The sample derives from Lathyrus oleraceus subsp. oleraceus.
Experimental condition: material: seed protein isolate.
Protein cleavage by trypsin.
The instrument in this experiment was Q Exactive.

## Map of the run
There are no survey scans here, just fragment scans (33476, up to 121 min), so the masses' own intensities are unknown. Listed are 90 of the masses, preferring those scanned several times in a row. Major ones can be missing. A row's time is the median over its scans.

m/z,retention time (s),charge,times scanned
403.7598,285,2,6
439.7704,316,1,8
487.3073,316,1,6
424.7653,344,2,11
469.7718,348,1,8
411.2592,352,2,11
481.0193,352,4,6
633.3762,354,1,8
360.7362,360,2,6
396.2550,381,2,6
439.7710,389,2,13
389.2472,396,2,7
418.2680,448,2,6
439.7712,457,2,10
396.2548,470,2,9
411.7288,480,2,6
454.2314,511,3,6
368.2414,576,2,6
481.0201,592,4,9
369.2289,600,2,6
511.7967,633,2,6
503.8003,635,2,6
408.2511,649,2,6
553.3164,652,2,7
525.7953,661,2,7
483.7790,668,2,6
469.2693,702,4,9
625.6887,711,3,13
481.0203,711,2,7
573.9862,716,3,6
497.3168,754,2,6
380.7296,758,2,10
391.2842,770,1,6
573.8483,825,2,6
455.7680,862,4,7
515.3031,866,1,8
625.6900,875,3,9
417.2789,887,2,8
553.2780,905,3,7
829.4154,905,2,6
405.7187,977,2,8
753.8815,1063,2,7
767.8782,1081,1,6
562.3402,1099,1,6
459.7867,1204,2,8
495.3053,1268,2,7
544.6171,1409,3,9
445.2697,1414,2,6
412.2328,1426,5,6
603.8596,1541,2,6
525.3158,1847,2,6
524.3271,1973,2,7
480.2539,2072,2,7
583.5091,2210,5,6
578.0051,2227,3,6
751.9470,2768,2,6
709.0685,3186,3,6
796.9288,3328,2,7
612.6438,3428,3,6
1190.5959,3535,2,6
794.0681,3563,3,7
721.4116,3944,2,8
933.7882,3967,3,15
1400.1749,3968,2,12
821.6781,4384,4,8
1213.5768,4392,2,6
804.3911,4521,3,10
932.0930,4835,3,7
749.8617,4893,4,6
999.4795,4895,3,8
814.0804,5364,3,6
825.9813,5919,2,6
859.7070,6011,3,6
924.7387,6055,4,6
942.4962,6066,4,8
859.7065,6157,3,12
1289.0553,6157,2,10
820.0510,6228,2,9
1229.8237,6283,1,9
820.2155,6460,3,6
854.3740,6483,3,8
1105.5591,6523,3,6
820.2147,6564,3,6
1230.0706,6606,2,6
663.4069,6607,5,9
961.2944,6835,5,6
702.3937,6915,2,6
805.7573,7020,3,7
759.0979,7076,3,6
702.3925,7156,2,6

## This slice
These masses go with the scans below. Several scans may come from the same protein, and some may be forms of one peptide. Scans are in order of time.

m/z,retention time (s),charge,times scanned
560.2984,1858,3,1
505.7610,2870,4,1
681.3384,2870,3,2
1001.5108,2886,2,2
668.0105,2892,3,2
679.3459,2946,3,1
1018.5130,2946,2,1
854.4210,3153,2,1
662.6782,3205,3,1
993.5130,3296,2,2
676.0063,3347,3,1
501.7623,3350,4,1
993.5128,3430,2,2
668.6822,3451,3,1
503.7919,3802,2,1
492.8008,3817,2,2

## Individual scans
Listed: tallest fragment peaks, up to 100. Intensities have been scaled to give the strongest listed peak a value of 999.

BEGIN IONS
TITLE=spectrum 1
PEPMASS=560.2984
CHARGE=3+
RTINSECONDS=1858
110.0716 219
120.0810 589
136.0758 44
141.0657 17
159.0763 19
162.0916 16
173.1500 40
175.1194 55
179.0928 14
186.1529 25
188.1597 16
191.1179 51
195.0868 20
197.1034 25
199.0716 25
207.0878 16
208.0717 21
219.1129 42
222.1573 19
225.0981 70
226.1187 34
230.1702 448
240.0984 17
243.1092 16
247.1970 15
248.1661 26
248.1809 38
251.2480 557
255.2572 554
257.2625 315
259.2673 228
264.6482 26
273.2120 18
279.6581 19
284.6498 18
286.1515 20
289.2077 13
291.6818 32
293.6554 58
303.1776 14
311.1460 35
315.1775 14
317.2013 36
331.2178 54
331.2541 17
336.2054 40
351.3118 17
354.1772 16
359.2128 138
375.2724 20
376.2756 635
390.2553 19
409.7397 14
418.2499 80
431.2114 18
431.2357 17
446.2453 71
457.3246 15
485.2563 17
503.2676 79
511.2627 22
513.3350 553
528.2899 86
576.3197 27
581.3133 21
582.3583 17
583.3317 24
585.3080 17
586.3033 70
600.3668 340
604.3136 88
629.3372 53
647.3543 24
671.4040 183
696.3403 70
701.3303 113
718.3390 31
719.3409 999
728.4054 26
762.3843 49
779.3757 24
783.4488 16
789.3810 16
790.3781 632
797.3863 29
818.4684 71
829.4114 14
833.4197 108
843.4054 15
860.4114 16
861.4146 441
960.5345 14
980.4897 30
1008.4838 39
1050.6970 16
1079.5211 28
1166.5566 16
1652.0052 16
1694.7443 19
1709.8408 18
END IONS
Matches:
1. (+229.16)-ESGTDAAFASHK(+229.16) (very high, 99%)
From: Albumin-2 (P08688)
Peak annotations:
- b5, 719.34
- y1, 376.28
- b6, 790.38
- Imm-F, 120.08
- y2, 513.34
- whole tag, 230.17
- b7, 861.41
- y3, 600.37
- Imm-H, 110.07
- y4, 671.40
- b1, 359.21
- b5-H2O, 701.33
- a7, 833.42
- b4, 604.31
- a2, 418.25
- b3, 503.27
- y5, 818.47
- b2, 446.25
- SH internal, 225.10
- b4-H2O, 586.30
- a1, 331.22
- AF-CO internal, 191.12
- a6, 762.38
- AF internal, 219.11
- y4^2, 336.21
- b8, 1008.48
- y3-H2O^2, 291.68
- a8, 980.49
- b9, 1079.52
- a4, 576.32
- SH-CO internal, 197.10
- GT internal, 159.08
- GT-H2O internal, 141.07
- y3-H2O, 582.36
- b3-H2O, 485.26
- b10, 1166.56
- SH-H2O internal, 207.09
- b7-H2O, 843.41
- y5^2, 409.74

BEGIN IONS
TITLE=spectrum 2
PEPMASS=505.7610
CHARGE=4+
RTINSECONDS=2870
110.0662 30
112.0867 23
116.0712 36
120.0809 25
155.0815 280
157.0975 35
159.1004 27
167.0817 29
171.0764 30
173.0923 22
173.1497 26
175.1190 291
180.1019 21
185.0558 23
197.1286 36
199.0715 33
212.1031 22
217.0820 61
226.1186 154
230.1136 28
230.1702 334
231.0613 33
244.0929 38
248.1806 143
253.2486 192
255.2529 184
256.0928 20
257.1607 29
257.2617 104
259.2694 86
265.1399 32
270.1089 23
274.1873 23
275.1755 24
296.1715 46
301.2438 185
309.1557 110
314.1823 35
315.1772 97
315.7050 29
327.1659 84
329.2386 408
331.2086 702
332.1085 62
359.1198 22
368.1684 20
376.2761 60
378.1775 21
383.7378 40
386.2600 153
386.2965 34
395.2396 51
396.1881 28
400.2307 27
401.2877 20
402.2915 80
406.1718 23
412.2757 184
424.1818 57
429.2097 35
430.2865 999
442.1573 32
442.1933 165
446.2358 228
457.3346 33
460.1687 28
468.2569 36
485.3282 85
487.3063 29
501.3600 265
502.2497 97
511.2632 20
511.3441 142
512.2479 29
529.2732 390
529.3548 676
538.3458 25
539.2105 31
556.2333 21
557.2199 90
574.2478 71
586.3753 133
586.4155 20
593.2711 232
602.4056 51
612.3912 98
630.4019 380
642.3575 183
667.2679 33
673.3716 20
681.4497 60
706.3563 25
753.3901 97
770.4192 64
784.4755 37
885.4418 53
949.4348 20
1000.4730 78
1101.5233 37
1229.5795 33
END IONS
Matches:
1. (+229.16)-VTVTPGATDDQIM(+15.99)DGVR (very high, 99%)
From: Albumin-2 (P08688)
Peak annotations:
- b2, 430.29
- y3, 331.21
- b3, 529.35
- b1, 329.24
- y5-CH4SO, 529.27
- b4, 630.40
- whole tag, 230.17
- y1, 175.12
- PG internal, 155.08
- a3, 501.36
- y5, 593.27
- y4, 446.24
- a1, 301.24
- b2-H2O, 412.28
- y6-CH4SO, 642.36
- PGATD internal, 442.19
- PGA internal, 226.12
- b3-H2O, 511.34
- b4-H2O, 612.39
- PGATDD internal, 557.22
- TPGA internal, 327.17
- a2, 402.29
- y9-CH4SO, 1000.47
- y7-CH4SO, 770.42
- TDD internal, 332.11
- TD internal, 217.08
- y8-CH4SO, 885.44
- a4, 602.41
- DQ internal, 244.09
- y10-CH4SO, 1101.52
- b6, 784.48
- GV internal, 157.10
- y3-NH3, 314.18
- y4-NH3, 429.21
- y12-CH4SO, 1229.58
- TD-H2O internal, 199.07
- DD internal, 231.06
- y2-NH3, 257.16
- GAT internal, 230.11
- TDDQ internal, 460.17
- y6, 706.36
- Imm-R-NH3, 112.09
- y2, 274.19
- AT internal, 173.09
- GAT-H2O internal, 212.10
- DDQ internal, 359.12
- y8, 949.43

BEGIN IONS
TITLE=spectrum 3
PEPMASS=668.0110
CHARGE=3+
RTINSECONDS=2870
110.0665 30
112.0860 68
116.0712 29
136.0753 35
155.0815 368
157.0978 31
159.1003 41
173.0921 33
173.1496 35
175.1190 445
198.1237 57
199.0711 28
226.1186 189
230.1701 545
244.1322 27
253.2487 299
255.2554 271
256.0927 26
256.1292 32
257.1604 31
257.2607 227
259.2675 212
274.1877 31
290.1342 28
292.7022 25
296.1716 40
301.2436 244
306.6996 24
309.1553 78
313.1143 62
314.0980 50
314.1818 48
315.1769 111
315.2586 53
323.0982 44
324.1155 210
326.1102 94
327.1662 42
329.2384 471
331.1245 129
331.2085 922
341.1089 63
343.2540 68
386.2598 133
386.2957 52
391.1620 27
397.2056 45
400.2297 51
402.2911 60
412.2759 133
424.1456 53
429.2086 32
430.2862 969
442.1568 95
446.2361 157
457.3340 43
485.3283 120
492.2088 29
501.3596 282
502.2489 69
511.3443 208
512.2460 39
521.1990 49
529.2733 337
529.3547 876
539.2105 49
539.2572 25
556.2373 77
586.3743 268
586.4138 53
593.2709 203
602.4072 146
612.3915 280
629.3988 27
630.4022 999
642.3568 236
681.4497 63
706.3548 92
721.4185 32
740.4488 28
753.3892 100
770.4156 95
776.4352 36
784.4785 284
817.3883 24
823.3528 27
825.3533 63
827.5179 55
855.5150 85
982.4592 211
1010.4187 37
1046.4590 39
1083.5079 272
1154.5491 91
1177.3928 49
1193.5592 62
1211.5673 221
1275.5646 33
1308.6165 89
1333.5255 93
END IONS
Matches:
1. (+229.16)-VTVTPGATD(-18.01)DQIM(+15.99)DGVR (very low, 35%)
2. (+229.16)-VTVTPGATDD(-18.01)QIM(+15.99)DGVR (very low, 35%)
3. (+229.16)-VTVTPGAT(-18.01)DDQIM(+15.99)DGVR (very low, 20%)
Too few site-determining ions to place the modification firmly.
From: Albumin-2 (P08688)
Peak annotations for the leading candidate:
- b4, 630.40
- b2, 430.29
- y3, 331.21
- b3, 529.35
- whole tag, 230.17
- b1, 329.24
- y1, 175.12
- PG internal, 155.08
- y5-CH4SO, 529.27
- b6, 784.48
- a3, 501.36
- b4-H2O, 612.39
- y10-CH4SO, 1083.51
- a1, 301.24
- y6-CH4SO, 642.36
- y12-CH4SO, 1211.57
- y9-CH4SO, 982.46
- b3-H2O, 511.34
- y5, 593.27
- PGA internal, 226.12
- y4, 446.24
- a4, 602.41
- b2-H2O, 412.28
- y7-CH4SO, 770.42
- TD(-18.01)DQ internal, 442.16
- y6, 706.35
- y11-CH4SO, 1154.55
- y13-CH4SO, 1308.62
- b7, 855.52
- Imm-R-NH3, 112.09
- D(-18.01)DQ internal, 341.11
- a2, 402.29
- a7, 827.52
- TD(-18.01)D internal, 314.10
- PGATD(-18.01)D internal, 539.21
- y3-NH3, 314.18
- TPGA internal, 327.17
- y9, 1046.46
- AT internal, 173.09
- y12, 1275.56
- y4-NH3, 429.21
- TPG internal, 256.13
- y2-NH3, 257.16
- y2, 274.19
- GV internal, 157.10
- TD(-18.01) internal, 199.07
- y7-NH3, 817.39

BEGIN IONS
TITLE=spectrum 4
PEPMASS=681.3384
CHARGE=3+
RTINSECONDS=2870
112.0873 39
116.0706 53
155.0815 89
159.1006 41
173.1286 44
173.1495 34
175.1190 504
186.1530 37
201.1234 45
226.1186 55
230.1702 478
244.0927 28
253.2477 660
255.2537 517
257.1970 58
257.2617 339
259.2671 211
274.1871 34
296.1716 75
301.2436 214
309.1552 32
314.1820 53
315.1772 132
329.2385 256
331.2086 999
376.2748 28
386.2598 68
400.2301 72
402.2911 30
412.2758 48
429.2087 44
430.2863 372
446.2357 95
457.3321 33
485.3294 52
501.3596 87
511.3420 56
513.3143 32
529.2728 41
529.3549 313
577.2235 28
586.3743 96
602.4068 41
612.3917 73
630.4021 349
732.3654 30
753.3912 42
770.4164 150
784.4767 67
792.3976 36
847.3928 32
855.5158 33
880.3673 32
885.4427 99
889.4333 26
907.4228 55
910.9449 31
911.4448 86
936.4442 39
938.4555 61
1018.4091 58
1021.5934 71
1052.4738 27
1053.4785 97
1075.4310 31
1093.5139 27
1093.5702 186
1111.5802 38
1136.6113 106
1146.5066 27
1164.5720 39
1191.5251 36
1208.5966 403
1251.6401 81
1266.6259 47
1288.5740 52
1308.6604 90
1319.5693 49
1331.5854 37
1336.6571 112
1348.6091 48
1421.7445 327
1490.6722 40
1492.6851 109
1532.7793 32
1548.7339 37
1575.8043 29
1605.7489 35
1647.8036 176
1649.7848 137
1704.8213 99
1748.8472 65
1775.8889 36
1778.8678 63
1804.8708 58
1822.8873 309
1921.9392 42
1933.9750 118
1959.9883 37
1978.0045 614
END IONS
Relative to scan 2, the neutral mass is about 21.98 Da heavier. Recurring here: scan 2's b2, b3, b4, b6, y1, y2, y3 and y4.
Matches:
1. (+229.16)-VTVTPGATDDQIM(+15.99)DGVR and a sodium ion in place of a proton (+21.982 Da), position not fixed by the fragments (high, 90%)
From: Albumin-2 (P08688)
Peak annotations:
- y3, 331.21
- y1, 175.12
- whole tag, 230.17
- b10, 1208.60
- b2, 430.29
- b4, 630.40
- b3, 529.35
- b1, 329.24
- a1, 301.24
- b9, 1093.57
- b14-CH4SO, 1647.80
- y7-CH4SO, 770.42
- y16-CH4SO, 1649.78
- b11, 1336.66
- y8-CH4SO, 885.44
- b15-CH4SO, 1704.82
- y4, 446.24
- a11, 1308.66
- a3, 501.36
- b4-H2O, 612.39
- b6, 784.48
- b3-H2O, 511.34
- PGA internal, 226.12
- y3-NH3, 314.18
- y13-CH4SO, 1348.61
- b2-H2O, 412.28
- y4-NH3, 429.21
- a4, 602.41
- y5-CH4SO, 529.27
- Imm-R-NH3, 112.09
- y15-CH4SO, 1548.73
- y2, 274.19
- b7, 855.52
- b13-CH4SO, 1532.78
- a2, 402.29

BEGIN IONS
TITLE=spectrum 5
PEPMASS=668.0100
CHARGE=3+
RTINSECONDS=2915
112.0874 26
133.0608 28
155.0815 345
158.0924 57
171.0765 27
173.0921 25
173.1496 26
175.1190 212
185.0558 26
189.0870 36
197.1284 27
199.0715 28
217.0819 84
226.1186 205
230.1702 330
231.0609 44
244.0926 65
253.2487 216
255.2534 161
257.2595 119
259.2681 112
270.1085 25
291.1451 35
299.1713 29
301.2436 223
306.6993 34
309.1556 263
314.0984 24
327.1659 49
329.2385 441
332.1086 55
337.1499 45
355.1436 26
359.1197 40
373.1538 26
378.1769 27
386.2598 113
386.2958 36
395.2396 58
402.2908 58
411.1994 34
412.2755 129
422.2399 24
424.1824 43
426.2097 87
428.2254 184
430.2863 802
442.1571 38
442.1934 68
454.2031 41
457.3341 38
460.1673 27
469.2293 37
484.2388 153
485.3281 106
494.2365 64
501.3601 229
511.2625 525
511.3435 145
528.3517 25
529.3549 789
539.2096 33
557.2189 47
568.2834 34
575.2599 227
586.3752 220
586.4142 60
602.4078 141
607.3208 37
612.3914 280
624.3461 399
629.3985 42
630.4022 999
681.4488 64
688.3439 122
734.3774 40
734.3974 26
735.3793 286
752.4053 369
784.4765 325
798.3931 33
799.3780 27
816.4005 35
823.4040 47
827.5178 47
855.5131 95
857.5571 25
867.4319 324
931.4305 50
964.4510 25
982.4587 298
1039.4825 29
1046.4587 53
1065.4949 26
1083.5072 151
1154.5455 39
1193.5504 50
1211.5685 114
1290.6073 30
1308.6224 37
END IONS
Against scan 2, the neutral mass is about 18.01 Da lighter. The peaks in common include that scan's b1, b2, b3, b4, b6 and y1. Moved by the same mass: that scan's y4 to 428.23, y5 to 575.26, y6 to 688.34, y8 to 931.43.
Matches:
1. (+229.16)-VTVTPGATDDQIM(+15.99)D(-18.01)GVR (high, 85%)
From: Albumin-2 (P08688)
Peak annotations:
- b4, 630.40
- b2, 430.29
- b3, 529.35
- y5-CH4SO, 511.26
- b1, 329.24
- y6-CH4SO, 624.35
- y7-CH4SO, 752.41
- PG internal, 155.08
- whole tag, 230.17
- b6, 784.48
- y8-CH4SO, 867.43
- y9-CH4SO, 982.46
- b4-H2O, 612.39
- a3, 501.36
- y5, 575.26
- a1, 301.24
- y1, 175.12
- PGA internal, 226.12
- y4, 428.23
- y10-CH4SO, 1083.51
- b3-H2O, 511.34
- a4, 602.41
- b2-H2O, 412.28
- y6, 688.34
- y12-CH4SO, 1211.57
- b7, 855.51
- TD internal, 217.08
- PGATD internal, 442.19
- DQ internal, 244.09
- a2, 402.29
- y1-NH3, 158.09
- TDD internal, 332.11
- y9, 1046.46
- y8, 931.43
- TPGA internal, 327.17
- a7, 827.52
- PGATDD internal, 557.22
- DD internal, 231.06
- DDQ internal, 359.12
- y11-CH4SO, 1154.55
- y13-CH4SO, 1308.62
- TD-CO internal, 189.09
- y7, 816.40
- y4-NH3, 411.20
- y7-H2O, 798.39
- TD-H2O internal, 199.07
- TDDQ internal, 460.17
- y7-NH3, 799.38
- Imm-R-NH3, 112.09
- AT internal, 173.09
- TDD-H2O internal, 314.10

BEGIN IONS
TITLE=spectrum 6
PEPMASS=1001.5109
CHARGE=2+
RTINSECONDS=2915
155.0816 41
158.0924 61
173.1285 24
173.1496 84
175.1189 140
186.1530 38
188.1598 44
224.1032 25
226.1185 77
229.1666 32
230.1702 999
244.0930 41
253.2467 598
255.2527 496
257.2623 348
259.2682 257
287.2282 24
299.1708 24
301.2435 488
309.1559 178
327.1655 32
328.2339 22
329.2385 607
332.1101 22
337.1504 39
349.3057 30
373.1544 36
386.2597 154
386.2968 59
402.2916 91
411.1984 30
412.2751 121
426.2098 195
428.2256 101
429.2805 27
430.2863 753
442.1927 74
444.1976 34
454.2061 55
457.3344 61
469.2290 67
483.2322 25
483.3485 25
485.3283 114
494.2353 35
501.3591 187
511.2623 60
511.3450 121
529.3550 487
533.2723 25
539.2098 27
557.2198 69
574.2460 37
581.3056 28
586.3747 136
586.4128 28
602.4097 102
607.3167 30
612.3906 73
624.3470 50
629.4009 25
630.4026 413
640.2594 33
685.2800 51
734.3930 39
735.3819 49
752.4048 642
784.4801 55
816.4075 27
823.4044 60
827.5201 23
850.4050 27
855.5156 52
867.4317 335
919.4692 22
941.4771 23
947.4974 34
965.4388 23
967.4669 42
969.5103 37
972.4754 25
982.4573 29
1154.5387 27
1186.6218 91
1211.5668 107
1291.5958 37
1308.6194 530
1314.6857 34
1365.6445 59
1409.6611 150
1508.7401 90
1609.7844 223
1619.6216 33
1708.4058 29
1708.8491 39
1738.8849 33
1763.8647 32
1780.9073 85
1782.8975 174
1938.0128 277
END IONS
Same neutral mass as scan 5, at another charge and at about the same time. Shared peaks include that scan's b2, b3, b4, b6, b7, y1, y4 and y7.
Matches:
1. (+229.16)-VTVTPGATDDQIM(+15.99)D(-18.01)GVR (high, 85%)
From: Albumin-2 (P08688)
Peak annotations:
- whole tag, 230.17
- b2, 430.29
- y7-CH4SO, 752.40
- b1, 329.24
- y13-CH4SO, 1308.62
- a1, 301.24
- b3, 529.36
- b4, 630.40
- y8-CH4SO, 867.43
- y16-CH4SO, 1609.78
- a3, 501.36
- y14-CH4SO, 1409.66
- y1, 175.12
- b2-H2O, 412.28
- b3-H2O, 511.35
- y12-CH4SO, 1211.57
- a4, 602.41
- y4, 428.23
- b10, 1186.62
- a2, 402.29
- y15-CH4SO, 1508.74
- PGA internal, 226.12
- PGATD internal, 442.19
- b4-H2O, 612.39
- PGATDD internal, 557.22
- y1-NH3, 158.09
- y5-CH4SO, 511.26
- b6, 784.48
- b7, 855.52
- y6-CH4SO, 624.35
- prec-CH4SO^2, 969.51
- b11, 1314.69
- TPGA internal, 327.17
- y4-NH3, 411.20
- y9-CH4SO, 982.46
- y11-CH4SO, 1154.54
- y7, 816.41
- a7, 827.52
- TDD internal, 332.11

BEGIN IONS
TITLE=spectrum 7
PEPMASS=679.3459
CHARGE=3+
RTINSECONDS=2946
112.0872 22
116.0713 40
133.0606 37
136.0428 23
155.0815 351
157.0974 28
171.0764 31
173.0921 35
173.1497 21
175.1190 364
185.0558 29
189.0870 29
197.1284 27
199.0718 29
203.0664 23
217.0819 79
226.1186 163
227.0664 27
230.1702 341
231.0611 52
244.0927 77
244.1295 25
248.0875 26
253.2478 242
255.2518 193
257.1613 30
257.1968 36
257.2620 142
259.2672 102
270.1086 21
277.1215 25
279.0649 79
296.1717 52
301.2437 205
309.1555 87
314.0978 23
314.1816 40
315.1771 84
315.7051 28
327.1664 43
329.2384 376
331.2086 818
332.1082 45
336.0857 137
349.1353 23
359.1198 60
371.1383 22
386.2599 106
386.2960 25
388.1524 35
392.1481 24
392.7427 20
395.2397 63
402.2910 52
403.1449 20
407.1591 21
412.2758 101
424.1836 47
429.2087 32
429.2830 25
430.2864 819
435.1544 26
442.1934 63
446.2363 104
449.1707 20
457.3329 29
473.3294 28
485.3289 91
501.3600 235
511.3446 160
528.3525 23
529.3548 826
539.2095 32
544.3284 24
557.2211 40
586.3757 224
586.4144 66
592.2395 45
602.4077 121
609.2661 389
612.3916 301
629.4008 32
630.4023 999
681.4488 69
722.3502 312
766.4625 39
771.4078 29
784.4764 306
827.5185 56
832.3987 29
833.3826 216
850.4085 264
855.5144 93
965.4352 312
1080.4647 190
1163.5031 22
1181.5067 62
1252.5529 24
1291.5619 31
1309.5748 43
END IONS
Relative to scan 2, this peptide measures about 16.00 Da heavier. Shared peaks include scan 2's b1, b2, b3, b4, b6, y1, y3 and y4. Shifted by that mass: that scan's y5 to 609.27, y6 to 722.35, y8 to 965.44.
Matches:
1. (+229.16)-VTVTPGATDDQIM(+31.99)DGVR (high, 90%)
From: Albumin-2 (P08688)
Peak annotations:
- b4, 630.40
- b3, 529.35
- b2, 430.29
- y3, 331.21
- y5, 609.27
- b1, 329.24
- y1, 175.12
- PG internal, 155.08
- whole tag, 230.17
- y8, 965.44
- y6, 722.35
- b6, 784.48
- b4-H2O, 612.39
- y7, 850.41
- a3, 501.36
- y7-NH3, 833.38
- a1, 301.24
- y9, 1080.46
- PGA internal, 226.12
- b3-H2O, 511.34
- M(+31.99)DG internal, 336.09
- a4, 602.41
- y4, 446.24
- b2-H2O, 412.28
- b7, 855.51
- M(+31.99)D internal, 279.06
- TD internal, 217.08
- DQ internal, 244.09
- PGATD internal, 442.19
- y10, 1181.51
- DDQ internal, 359.12
- a7, 827.52
- a2, 402.29
- DD internal, 231.06
- y5-NH3, 592.24
- TDD internal, 332.11
- TPGA internal, 327.17
- y12, 1309.57
- y3-NH3, 314.18
- PGATDD internal, 557.22
- b6-H2O, 766.46
- AT internal, 173.09
- y4-NH3, 429.21
- y12-H2O, 1291.56
- y2-NH3, 257.16
- y7-H2O, 832.40
- TD-H2O internal, 199.07
- TD-CO internal, 189.09
- GV internal, 157.10
- M(+31.99)DGV internal, 435.15
- IM(+31.99) internal, 277.12
- IM(+31.99)D internal, 392.15
- y11, 1252.55
- DD-CO internal, 203.07
- TDD-H2O internal, 314.10
- Imm-R-NH3, 112.09
- y10-H2O, 1163.50
- ATDD internal, 403.14
- IM(+31.99)DG internal, 449.17

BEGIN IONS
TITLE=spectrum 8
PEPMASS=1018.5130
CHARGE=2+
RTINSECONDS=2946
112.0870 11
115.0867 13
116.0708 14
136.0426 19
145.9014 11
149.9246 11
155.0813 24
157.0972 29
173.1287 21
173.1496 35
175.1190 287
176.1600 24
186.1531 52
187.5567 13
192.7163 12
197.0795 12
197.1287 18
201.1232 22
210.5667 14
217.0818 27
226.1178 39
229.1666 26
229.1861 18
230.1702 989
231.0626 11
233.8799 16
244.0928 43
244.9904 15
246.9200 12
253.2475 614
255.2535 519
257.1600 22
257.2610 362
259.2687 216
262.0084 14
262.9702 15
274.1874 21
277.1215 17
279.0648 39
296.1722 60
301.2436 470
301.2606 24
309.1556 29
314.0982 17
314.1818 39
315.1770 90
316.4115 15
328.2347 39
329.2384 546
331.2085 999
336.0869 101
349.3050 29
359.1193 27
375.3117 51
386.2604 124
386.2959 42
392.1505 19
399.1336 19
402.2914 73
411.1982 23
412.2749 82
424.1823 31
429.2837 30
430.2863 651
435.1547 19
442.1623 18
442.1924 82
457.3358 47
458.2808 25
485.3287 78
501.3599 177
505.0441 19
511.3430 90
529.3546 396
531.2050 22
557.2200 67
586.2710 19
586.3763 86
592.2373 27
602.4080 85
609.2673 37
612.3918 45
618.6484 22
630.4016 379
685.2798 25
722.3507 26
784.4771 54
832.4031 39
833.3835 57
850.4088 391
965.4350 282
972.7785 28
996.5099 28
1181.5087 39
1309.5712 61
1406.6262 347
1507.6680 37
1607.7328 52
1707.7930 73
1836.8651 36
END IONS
The same neutral mass as scan 7, at another charge and at about the same time. Shared peaks include scan 7's y1, y3, y5, y6, y7, y8, y10 and y12.
Matches:
1. (+229.16)-VTVTPGATDDQIM(+31.99)DGVR (high, 85%)
From: Albumin-2 (P08688)
Peak annotations:
- y3, 331.21
- whole tag, 230.17
- b2, 430.29
- b1, 329.24
- a1, 301.24
- b3, 529.35
- y7, 850.41
- b4, 630.40
- y13, 1406.63
- y1, 175.12
- y8, 965.44
- a3, 501.36
- M(+31.99)DG internal, 336.09
- b3-H2O, 511.34
- a4, 602.41
- b2-H2O, 412.27
- PGATD internal, 442.19
- y16, 1707.79
- a2, 402.29
- PGATDD internal, 557.22
- y12, 1309.57
- y7-NH3, 833.38
- b6, 784.48
- b4-H2O, 612.39
- DQ internal, 244.09
- y10, 1181.51
- M(+31.99)D internal, 279.06
- y7-H2O, 832.40
- PGA internal, 226.12
- y3-NH3, 314.18
- y14, 1507.67
- y5, 609.27
- GV internal, 157.10
- TD internal, 217.08
- y5-NH3, 592.24
- DDQ internal, 359.12
- y6, 722.35
- PG internal, 155.08
- TV internal, 201.12
- y2-NH3, 257.16
- TV-CO internal, 173.13
- y2, 274.19
- IM(+31.99)D internal, 392.15
- M(+31.99)DGV internal, 435.15
- IM(+31.99) internal, 277.12
- DD internal, 231.06
- Imm-R-NH3, 112.09

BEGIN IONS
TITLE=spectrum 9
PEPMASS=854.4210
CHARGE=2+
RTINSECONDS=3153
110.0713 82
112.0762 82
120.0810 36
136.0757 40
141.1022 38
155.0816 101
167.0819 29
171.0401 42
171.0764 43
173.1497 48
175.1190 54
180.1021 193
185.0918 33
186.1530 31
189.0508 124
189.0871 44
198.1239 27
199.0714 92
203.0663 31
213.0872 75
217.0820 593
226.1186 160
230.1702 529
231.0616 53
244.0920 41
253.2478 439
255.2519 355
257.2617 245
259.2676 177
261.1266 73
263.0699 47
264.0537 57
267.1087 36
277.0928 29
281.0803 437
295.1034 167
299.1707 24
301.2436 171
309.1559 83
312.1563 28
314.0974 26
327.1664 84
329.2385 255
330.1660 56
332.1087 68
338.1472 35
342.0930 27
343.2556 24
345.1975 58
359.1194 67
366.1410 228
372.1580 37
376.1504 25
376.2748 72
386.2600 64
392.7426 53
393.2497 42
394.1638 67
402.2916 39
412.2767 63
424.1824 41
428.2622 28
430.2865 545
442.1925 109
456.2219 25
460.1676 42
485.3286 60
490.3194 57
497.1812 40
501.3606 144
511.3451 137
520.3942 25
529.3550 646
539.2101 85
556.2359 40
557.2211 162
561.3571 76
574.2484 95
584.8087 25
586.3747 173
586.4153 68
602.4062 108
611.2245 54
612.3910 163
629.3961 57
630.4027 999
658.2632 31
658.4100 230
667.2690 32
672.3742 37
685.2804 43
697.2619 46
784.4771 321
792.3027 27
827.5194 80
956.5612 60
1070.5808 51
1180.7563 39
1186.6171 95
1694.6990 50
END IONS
Relative to scan 2, this peptide measures about 312.19 Da lighter. Shared peaks include that scan's b1, b2, b3, b4 and b6. Shifted by that mass: scan 2's y5 to 281.08 (y2 here), y6 to 394.16 (y3 here).
Matches:
1. (+229.16)-VTVTPGATDDQIM(+15.99)D (very high, 99%)
From: Albumin-2 (P08688)
Peak annotations:
- b4, 630.40
- b3, 529.36
- y2-CH4SO, 217.08
- b2, 430.29
- whole tag, 230.17
- y2, 281.08
- b6, 784.48
- b1, 329.24
- a1, 301.24
- b4-H2O, 612.39
- PGATDD internal, 557.22
- PGA internal, 226.12
- a3, 501.36
- b3-H2O, 511.35
- PGATD internal, 442.19
- a4, 602.41
- b10, 1186.62
- TPGA internal, 327.17
- TDD internal, 332.11
- y3, 394.16
- DDQ internal, 359.12
- b2-H2O, 412.28
- b8, 956.56
- y3-CH4SO, 330.17
- y2-H2O, 263.07
- TDDQ internal, 460.17
- a2, 402.29
- TDD-H2O internal, 314.10
- y3-H2O, 376.15

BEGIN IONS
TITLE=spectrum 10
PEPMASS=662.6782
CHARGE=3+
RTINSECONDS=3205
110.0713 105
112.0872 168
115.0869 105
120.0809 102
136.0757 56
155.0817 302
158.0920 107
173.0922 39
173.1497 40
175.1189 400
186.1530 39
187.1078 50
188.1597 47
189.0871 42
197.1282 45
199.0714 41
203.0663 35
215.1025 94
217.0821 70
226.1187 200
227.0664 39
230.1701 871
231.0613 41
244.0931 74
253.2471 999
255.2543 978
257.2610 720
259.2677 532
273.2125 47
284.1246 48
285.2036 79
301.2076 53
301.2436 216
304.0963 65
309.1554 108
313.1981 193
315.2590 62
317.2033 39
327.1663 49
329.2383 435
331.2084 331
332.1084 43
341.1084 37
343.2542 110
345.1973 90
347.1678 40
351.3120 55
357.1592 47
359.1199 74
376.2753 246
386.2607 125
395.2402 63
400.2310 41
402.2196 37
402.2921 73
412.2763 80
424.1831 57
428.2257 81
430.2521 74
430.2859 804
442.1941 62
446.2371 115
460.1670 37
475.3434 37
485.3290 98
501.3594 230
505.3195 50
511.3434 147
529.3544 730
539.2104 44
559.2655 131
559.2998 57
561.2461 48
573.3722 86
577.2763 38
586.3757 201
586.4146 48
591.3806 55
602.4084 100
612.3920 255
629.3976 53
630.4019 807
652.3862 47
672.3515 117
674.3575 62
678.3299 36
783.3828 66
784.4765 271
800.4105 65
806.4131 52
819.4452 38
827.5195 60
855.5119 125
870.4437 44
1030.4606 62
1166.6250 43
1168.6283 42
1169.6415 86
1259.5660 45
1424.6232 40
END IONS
Matches: no peptide assigned

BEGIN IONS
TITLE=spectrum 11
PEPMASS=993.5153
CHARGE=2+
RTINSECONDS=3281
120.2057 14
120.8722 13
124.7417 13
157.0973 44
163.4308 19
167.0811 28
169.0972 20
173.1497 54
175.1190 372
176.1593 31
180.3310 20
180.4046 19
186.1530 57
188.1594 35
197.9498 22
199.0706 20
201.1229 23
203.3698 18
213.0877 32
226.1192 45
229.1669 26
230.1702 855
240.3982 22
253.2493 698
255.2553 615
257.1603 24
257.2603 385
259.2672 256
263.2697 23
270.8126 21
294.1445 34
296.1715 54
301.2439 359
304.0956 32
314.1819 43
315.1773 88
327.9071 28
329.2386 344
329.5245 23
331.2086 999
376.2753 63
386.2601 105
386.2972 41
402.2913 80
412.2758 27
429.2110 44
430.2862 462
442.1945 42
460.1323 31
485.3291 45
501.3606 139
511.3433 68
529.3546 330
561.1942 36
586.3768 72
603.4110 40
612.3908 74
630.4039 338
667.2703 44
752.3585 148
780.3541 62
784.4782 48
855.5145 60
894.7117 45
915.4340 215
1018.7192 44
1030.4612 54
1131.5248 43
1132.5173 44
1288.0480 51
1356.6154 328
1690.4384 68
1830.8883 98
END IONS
Against scan 6, the neutral mass is about 15.99 Da lighter. Recurring here: that scan's b1, b2, b3, b4, b6, b7 and y1.
Matches:
1. (+229.16)-VTVTPGATDD(-18.01)QIMDGVR (moderate, 75%)
2. (+229.16)-VTVTPGATDDQIMD(-18.01)GVR (very low, 10%)
Too few site-determining ions to place the modification firmly.
From: Albumin-2 (P08688)
Peak annotations for the leading candidate:
- y3, 331.21
- whole tag, 230.17
- b2, 430.29
- y1, 175.12
- a1, 301.24
- b1, 329.24
- b4, 630.40
- b3, 529.35
- y13, 1356.62
- y8, 915.43
- a3, 501.36
- a2, 402.29
- b4-H2O, 612.39
- b3-H2O, 511.34
- b7, 855.51
- y9, 1030.46
- b6, 784.48
- PGA internal, 226.12
- y4-NH3, 429.21
- GV internal, 157.10
- y3-NH3, 314.18
- PGATD internal, 442.19
- MDG internal, 304.10
- b2-H2O, 412.28
- y2-NH3, 257.16
- TV internal, 201.12

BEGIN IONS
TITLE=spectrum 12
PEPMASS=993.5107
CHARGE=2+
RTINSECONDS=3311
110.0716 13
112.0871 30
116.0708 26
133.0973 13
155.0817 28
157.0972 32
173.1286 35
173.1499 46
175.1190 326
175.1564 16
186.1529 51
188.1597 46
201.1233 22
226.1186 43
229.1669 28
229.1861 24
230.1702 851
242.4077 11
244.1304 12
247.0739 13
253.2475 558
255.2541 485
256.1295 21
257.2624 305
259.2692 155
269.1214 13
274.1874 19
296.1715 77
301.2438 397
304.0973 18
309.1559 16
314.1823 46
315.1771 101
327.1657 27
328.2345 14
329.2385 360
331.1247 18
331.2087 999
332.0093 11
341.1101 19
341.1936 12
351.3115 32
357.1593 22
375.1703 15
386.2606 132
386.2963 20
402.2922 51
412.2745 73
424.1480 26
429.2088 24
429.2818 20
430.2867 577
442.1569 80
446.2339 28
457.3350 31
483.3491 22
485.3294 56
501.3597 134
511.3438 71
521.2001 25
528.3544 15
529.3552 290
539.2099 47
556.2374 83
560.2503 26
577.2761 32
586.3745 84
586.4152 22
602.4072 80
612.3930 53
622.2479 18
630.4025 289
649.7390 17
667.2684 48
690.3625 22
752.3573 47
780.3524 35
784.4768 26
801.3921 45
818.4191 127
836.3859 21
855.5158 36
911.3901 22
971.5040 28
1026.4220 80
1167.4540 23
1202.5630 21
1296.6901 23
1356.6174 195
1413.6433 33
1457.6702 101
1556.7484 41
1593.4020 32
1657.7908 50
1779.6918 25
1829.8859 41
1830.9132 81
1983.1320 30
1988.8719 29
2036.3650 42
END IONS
Matches:
1. (+229.16)-VTVTPGAT(-18.01)DDQIMDGVR (very low, 35%)
2. (+229.16)-VTVTPGATD(-18.01)DQIMDGVR (very low, 30%)
3. (+229.16)-VTVTPGATDD(-18.01)QIMDGVR (very low, 25%)
Too few site-determining ions to place the modification firmly.
From: Albumin-2 (P08688)
Peak annotations for the leading candidate:
- y3, 331.21
- whole tag, 230.17
- b2, 430.29
- a1, 301.24
- b1, 329.24
- y1, 175.12
- b3, 529.36
- b4, 630.40
- y13, 1356.62
- a3, 501.36
- y7, 818.42
- y14, 1457.67
- T(-18.01)DDQ internal, 442.16
- a4, 602.41
- b2-H2O, 412.27
- b3-H2O, 511.34
- b4-H2O, 612.39
- a2, 402.29
- y16, 1657.79
- PGAT(-18.01)DD internal, 539.21
- y3-NH3, 314.18
- y7-NH3, 801.39
- PGA internal, 226.12
- y15, 1556.75
- b7, 855.52
- TV-CO internal, 173.13
- y5, 577.28
- GV internal, 157.10
- Imm-R-NH3, 112.09
- PG internal, 155.08
- y4, 446.23
- TPGA internal, 327.17
- b6, 784.48
- y5-NH3, 560.25
- y4-NH3, 429.21
- y6, 690.36
- TV internal, 201.12
- TPG internal, 256.13
- y2, 274.19
- MDG internal, 304.10
- PGAT(-18.01) internal, 309.16
- MD internal, 247.07

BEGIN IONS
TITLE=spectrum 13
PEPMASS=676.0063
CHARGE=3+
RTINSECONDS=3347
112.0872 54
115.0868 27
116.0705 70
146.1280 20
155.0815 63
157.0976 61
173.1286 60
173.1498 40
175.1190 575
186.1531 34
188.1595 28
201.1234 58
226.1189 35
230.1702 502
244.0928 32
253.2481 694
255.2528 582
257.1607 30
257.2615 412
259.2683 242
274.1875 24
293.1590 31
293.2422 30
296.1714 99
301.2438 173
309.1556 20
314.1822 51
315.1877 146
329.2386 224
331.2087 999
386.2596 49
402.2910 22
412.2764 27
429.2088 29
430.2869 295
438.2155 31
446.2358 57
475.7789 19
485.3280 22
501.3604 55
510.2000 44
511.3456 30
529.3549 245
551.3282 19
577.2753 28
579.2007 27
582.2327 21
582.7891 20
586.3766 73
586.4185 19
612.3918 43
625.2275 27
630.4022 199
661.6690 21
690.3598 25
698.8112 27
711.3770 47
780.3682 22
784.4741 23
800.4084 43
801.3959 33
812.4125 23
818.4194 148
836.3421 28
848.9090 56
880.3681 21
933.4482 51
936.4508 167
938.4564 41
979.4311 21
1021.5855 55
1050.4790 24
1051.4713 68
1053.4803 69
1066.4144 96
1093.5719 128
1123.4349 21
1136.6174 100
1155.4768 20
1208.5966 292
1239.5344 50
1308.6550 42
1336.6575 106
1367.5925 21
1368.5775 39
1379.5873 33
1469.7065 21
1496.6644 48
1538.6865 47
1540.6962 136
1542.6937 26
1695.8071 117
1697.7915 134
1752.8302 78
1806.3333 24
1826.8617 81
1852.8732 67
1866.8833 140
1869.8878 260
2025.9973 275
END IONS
Compared with scan 4, this peptide measures about 16.00 Da lighter. Recurring here: scan 4's b6, b9, b10, b11, y1, y2, y3 and y4.
Matches:
1. (+229.16)-VTVTPGATDDQIMDGVR plus a sodium ion in place of a proton (+21.982 Da), site not determined (high, 90%)
From: Albumin-2 (P08688)
Peak annotations:
- y3, 331.21
- y1, 175.12
- whole tag, 230.17
- b2, 430.29
- b10, 1208.60
- prec, 2026.00
- b3, 529.35
- b1, 329.24
- b4, 630.40
- a1, 301.24
- y7, 818.42
- y16, 1697.79
- b9, 1093.57
- b14, 1695.81
- b11, 1336.66
- b15, 1752.83
- PG internal, 155.08
- GV internal, 157.10
- TV-CO internal, 173.13
- TV internal, 201.12
- y4, 446.24
- a3, 501.36
- Imm-R-NH3, 112.09
- y8, 933.45
- y3-NH3, 314.18
- b4-H2O, 612.39
- y7-H2O, 800.41
- a11, 1308.66
- PGA internal, 226.12
- y13-NH3, 1379.59
- y7-NH3, 801.40
- DQ internal, 244.09
- b3-H2O, 511.35
- y2-NH3, 257.16
- y4-NH3, 429.21
- y5, 577.28
- b2-H2O, 412.28
- PGATD(+21.98)D internal, 579.20
- y13^2, 698.81
- y6, 690.36
- y2, 274.19
- b6, 784.47
- a2, 402.29

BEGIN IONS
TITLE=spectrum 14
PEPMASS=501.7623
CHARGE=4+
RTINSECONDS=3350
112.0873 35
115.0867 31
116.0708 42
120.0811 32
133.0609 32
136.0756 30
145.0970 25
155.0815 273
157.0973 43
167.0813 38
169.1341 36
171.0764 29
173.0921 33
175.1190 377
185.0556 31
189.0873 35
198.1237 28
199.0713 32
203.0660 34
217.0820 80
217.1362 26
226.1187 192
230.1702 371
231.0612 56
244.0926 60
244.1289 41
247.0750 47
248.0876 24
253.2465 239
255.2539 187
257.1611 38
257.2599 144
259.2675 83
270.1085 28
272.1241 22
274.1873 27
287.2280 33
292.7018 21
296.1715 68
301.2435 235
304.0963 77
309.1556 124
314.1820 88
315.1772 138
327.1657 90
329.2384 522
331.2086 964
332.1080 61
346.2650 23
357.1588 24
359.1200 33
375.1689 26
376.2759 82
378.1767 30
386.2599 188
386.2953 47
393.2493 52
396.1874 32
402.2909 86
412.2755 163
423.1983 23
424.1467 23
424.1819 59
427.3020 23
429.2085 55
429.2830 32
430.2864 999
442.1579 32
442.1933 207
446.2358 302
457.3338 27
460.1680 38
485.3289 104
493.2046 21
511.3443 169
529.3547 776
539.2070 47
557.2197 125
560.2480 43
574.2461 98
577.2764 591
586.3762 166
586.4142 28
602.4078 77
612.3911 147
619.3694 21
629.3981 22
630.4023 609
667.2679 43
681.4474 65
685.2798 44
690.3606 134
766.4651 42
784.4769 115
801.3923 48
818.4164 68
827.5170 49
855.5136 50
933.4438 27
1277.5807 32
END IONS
Relative to scan 2, the neutral mass is about 15.99 Da lighter. Shared peaks include scan 2's b2, b3, b4, b6, y1, y2, y3 and y4. Moved by the same mass: that scan's y5 to 577.28, y6 to 690.36, y8 to 933.44.
Matches:
1. (+229.16)-VTVTPGATDDQIMDGVR (very high, 99%)
From: Albumin-2 (P08688)
Peak annotations:
- b2, 430.29
- y3, 331.21
- b3, 529.35
- b4, 630.40
- y5, 577.28
- b1, 329.24
- y1, 175.12
- whole tag, 230.17
- y4, 446.24
- PG internal, 155.08
- a1, 301.24
- PGATD internal, 442.19
- PGA internal, 226.12
- b3-H2O, 511.34
- b2-H2O, 412.28
- b4-H2O, 612.39
- y6, 690.36
- PGATDD internal, 557.22
- b6, 784.48
- TPGA internal, 327.17
- y3-NH3, 314.18
- a2, 402.29
- TD internal, 217.08
- MDG internal, 304.10
- a4, 602.41
- y7, 818.42
- TDD internal, 332.11
- DQ internal, 244.09
- DD internal, 231.06
- y4-NH3, 429.21
- b7, 855.51
- a7, 827.52
- y7-NH3, 801.39
- MD internal, 247.08
- y5-NH3, 560.25
- GV internal, 157.10
- b6-H2O, 766.47
- y2-NH3, 257.16
- TDDQ internal, 460.17
- TD-CO internal, 189.09
- Imm-R-NH3, 112.09
- DD-CO internal, 203.07
- DDQ internal, 359.12
- AT internal, 173.09
- y12, 1277.58
- TD-H2O internal, 199.07
- y2, 274.19
- y8, 933.44
- AT-CO internal, 145.10
- DGV internal, 272.12

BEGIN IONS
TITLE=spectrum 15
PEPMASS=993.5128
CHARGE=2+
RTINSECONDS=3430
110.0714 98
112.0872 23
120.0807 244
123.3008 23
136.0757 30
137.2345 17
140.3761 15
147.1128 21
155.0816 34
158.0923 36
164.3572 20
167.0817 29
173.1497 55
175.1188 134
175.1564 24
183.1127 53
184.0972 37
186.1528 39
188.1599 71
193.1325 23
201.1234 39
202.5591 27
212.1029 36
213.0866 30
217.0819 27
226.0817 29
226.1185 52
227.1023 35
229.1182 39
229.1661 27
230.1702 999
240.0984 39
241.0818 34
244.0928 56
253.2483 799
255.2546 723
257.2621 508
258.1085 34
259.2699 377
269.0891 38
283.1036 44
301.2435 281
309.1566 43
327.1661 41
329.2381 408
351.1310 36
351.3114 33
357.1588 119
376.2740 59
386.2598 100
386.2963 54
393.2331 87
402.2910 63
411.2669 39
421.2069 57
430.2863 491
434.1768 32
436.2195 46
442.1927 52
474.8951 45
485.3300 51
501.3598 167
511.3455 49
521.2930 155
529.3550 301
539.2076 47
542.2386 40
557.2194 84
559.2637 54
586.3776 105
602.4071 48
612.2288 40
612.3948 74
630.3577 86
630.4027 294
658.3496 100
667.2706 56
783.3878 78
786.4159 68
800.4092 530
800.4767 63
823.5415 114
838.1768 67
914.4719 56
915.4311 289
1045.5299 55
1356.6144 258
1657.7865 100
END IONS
Relative to scan 6, the neutral mass is about 16.00 Da lighter. The peaks in common include that scan's b1, b2, b3, b4 and y1. Shifted by that mass: that scan's y7 to 800.41.
Matches:
1. (+229.16)-VTVTPGATDDQIMD(-18.01)GVR (moderate, 80%)
From: Albumin-2 (P08688), if the peptide is right
Peak annotations:
- whole tag, 230.17
- y7, 800.41
- b2, 430.29
- b1, 329.24
- b3, 529.36
- b4, 630.40
- y8, 915.43
- a1, 301.24
- y13, 1356.61
- a3, 501.36
- y1, 175.12
- y16, 1657.79
- PGATDD internal, 557.22
- y7-NH3, 783.39
- b4-H2O, 612.39
- a2, 402.29
- y5, 559.26
- PGATD internal, 442.19
- PGA internal, 226.12
- b3-H2O, 511.35
- a4, 602.41
- TPGA internal, 327.17
- y5-NH3, 542.24
- y1-NH3, 158.09
- Imm-R-NH3, 112.09

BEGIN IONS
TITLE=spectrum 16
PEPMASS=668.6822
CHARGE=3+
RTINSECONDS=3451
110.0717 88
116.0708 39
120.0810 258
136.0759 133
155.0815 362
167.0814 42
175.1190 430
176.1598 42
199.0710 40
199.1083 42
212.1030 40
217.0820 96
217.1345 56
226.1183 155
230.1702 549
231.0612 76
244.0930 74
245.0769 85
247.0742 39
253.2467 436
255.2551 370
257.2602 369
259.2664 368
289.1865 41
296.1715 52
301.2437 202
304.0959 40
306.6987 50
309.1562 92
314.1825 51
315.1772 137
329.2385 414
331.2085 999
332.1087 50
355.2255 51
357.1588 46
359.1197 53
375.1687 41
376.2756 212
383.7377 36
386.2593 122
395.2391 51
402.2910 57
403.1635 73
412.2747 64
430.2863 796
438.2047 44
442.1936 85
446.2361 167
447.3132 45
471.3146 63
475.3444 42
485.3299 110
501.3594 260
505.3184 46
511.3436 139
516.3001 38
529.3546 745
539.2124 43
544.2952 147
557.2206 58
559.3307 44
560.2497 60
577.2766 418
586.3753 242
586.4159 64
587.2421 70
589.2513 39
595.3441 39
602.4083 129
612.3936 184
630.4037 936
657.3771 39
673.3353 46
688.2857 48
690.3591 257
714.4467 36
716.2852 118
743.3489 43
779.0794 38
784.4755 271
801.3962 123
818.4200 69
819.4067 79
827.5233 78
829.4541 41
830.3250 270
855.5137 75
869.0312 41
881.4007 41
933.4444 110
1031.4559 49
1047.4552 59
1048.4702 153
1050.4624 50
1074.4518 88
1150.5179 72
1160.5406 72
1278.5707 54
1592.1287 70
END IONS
The same neutral mass as scan 14, in a different charge state, but 2 min later. The peaks in common include scan 14's b7, y1, y3, y4, y5, y6, y7 and y8.
Matches:
1. (+229.16)-VTVTPGATDDQIMDGVR (very high, 99%)
From: Albumin-2 (P08688)
Peak annotations:
- y3, 331.21
- b4, 630.40
- b2, 430.29
- b3, 529.35
- whole tag, 230.17
- y1, 175.12
- y5, 577.28
- b1, 329.24
- PG internal, 155.08
- b6, 784.48
- a3, 501.36
- y6, 690.36
- a1, 301.24
- b4-H2O, 612.39
- y4, 446.24
- PGA internal, 226.12
- y9, 1048.47
- b3-H2O, 511.34
- a4, 602.41
- y7-NH3, 801.40
- y8, 933.44
- TD internal, 217.08
- PGATD internal, 442.19
- a7, 827.52
- DD internal, 231.06
- b7, 855.51
- DQ internal, 244.09
- MDGV internal, 403.16
- y7, 818.42
- b2-H2O, 412.27
- y5-NH3, 560.25
- PGATDD internal, 557.22
- a2, 402.29
- DDQ internal, 359.12
- y3-NH3, 314.18
- TDD internal, 332.11
- y6-NH3, 673.34
- TP internal, 199.11
- MDG internal, 304.10
- TD-H2O internal, 199.07
- MD internal, 247.07

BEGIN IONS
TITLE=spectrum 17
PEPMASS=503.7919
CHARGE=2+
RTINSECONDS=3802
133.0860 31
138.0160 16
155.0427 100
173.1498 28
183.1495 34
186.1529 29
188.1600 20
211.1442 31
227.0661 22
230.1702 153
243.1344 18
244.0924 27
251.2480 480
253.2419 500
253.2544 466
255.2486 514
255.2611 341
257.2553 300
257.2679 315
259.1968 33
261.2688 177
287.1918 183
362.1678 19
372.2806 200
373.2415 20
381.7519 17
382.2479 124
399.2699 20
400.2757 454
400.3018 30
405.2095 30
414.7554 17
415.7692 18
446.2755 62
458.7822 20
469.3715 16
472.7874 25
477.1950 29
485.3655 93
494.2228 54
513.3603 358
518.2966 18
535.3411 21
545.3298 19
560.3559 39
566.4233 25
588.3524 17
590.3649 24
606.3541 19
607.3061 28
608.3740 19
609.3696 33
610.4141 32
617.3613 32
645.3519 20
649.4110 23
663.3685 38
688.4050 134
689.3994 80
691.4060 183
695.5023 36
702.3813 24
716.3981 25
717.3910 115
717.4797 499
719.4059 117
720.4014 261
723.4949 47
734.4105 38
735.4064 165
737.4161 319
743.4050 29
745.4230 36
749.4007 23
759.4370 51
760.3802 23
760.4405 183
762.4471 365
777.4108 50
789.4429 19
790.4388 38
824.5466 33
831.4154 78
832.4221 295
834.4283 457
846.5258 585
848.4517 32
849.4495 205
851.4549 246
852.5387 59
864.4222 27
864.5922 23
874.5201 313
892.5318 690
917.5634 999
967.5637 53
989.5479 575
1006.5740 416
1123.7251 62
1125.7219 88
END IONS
Matches:
1. (+229.16)-GIIPLEN and a sodium ion in place of a proton (+21.982 Da), position not fixed by the fragments (moderate, 75%)
From: Albumin-2 (P08688), if the peptide is right
Peak annotations:
- a6, 846.53
- b2, 400.28
- prec, 1006.57
- b3, 513.36
- b6, 874.52
- a2, 372.28
- b1, 287.19
- whole tag, 230.17
- a3, 485.37
- y4, 494.22
- b5, 723.49
- a5, 695.50
- a1, 259.20
- b4, 610.41
- y4-NH3, 477.20
- y5, 607.31
- y6-H2O, 702.38

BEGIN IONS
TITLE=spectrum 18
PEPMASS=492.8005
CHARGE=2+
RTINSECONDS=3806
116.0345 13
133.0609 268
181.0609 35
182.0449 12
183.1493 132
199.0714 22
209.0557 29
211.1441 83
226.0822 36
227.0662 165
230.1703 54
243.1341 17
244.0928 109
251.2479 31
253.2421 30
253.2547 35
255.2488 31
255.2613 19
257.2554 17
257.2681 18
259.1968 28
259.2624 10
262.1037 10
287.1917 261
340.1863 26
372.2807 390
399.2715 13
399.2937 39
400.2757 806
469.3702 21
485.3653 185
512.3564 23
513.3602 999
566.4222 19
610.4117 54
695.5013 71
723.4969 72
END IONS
Matches:
1. (+229.16)-GIIPLEN (very high, 99%)
From: Albumin-2 (P08688)
Peak annotations:
- b3, 513.36
- b2, 400.28
- a2, 372.28
- y1, 133.06
- b1, 287.19
- a3, 485.37
- IP-CO internal, 183.15
- y2-H2O, 244.09
- IP internal, 211.14
- b5, 723.50
- a5, 695.50
- whole tag, 230.17
- b4, 610.41
- a1, 259.20
- PLE internal, 340.19
- LE internal, 243.13
- y1-NH3, 116.03
- y2, 262.10

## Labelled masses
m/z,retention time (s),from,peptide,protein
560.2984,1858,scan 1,(+229.16)-ESGTDAAFASHK(+229.16),Albumin-2 (P08688)
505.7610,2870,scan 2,(+229.16)-VTVTPGATDDQIM(+15.99)DGVR,Albumin-2 (P08688)
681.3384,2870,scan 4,(+229.16)-VTVTPGATDDQIM(+15.99)DGVR with a sodium ion in place of a proton (+21.982 Da) (unlocalised),Albumin-2 (P08688)
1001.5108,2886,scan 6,(+229.16)-VTVTPGATDDQIM(+15.99)D(-18.01)GVR,Albumin-2 (P08688)
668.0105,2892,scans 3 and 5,(+229.16)-VTVTPGATDDQIM(+15.99)D(-18.01)GVR,Albumin-2 (P08688)
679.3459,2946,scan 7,(+229.16)-VTVTPGATDDQIM(+31.99)DGVR,Albumin-2 (P08688)
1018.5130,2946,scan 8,(+229.16)-VTVTPGATDDQIM(+31.99)DGVR,Albumin-2 (P08688)
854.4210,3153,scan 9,(+229.16)-VTVTPGATDDQIM(+15.99)D,Albumin-2 (P08688)
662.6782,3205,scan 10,unassigned,-
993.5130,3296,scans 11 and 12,(+229.16)-VTVTPGATDD(-18.01)QIMDGVR (site uncertain),Albumin-2 (P08688)
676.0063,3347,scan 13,(+229.16)-VTVTPGATDDQIMDGVR + a sodium ion in place of a proton (+21.982 Da) (site open),Albumin-2 (P08688)
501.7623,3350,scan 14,(+229.16)-VTVTPGATDDQIMDGVR,Albumin-2 (P08688)
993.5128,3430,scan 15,(+229.16)-VTVTPGATDDQIMD(-18.01)GVR (uncertain),"Albumin-2 (P08688), if the peptide is right"
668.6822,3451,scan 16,(+229.16)-VTVTPGATDDQIMDGVR,Albumin-2 (P08688)
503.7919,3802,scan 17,(+229.16)-GIIPLEN with a sodium ion in place of a proton (+21.982 Da); the site is not settled (uncertain),"Albumin-2 (P08688), if the peptide is right"
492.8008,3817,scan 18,(+229.16)-GIIPLEN,Albumin-2 (P08688)

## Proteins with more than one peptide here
- Scans 1, 2, 3, 4, 5, 6, 7, 8, 9, 11, 12, 13, 14, 16 and 18: 4 peptides of Albumin-2 (P08688). These scans cover residues 172-183, 198-214 and 225-231 of its 231 residues. Scans 15 and 17 may belong here too.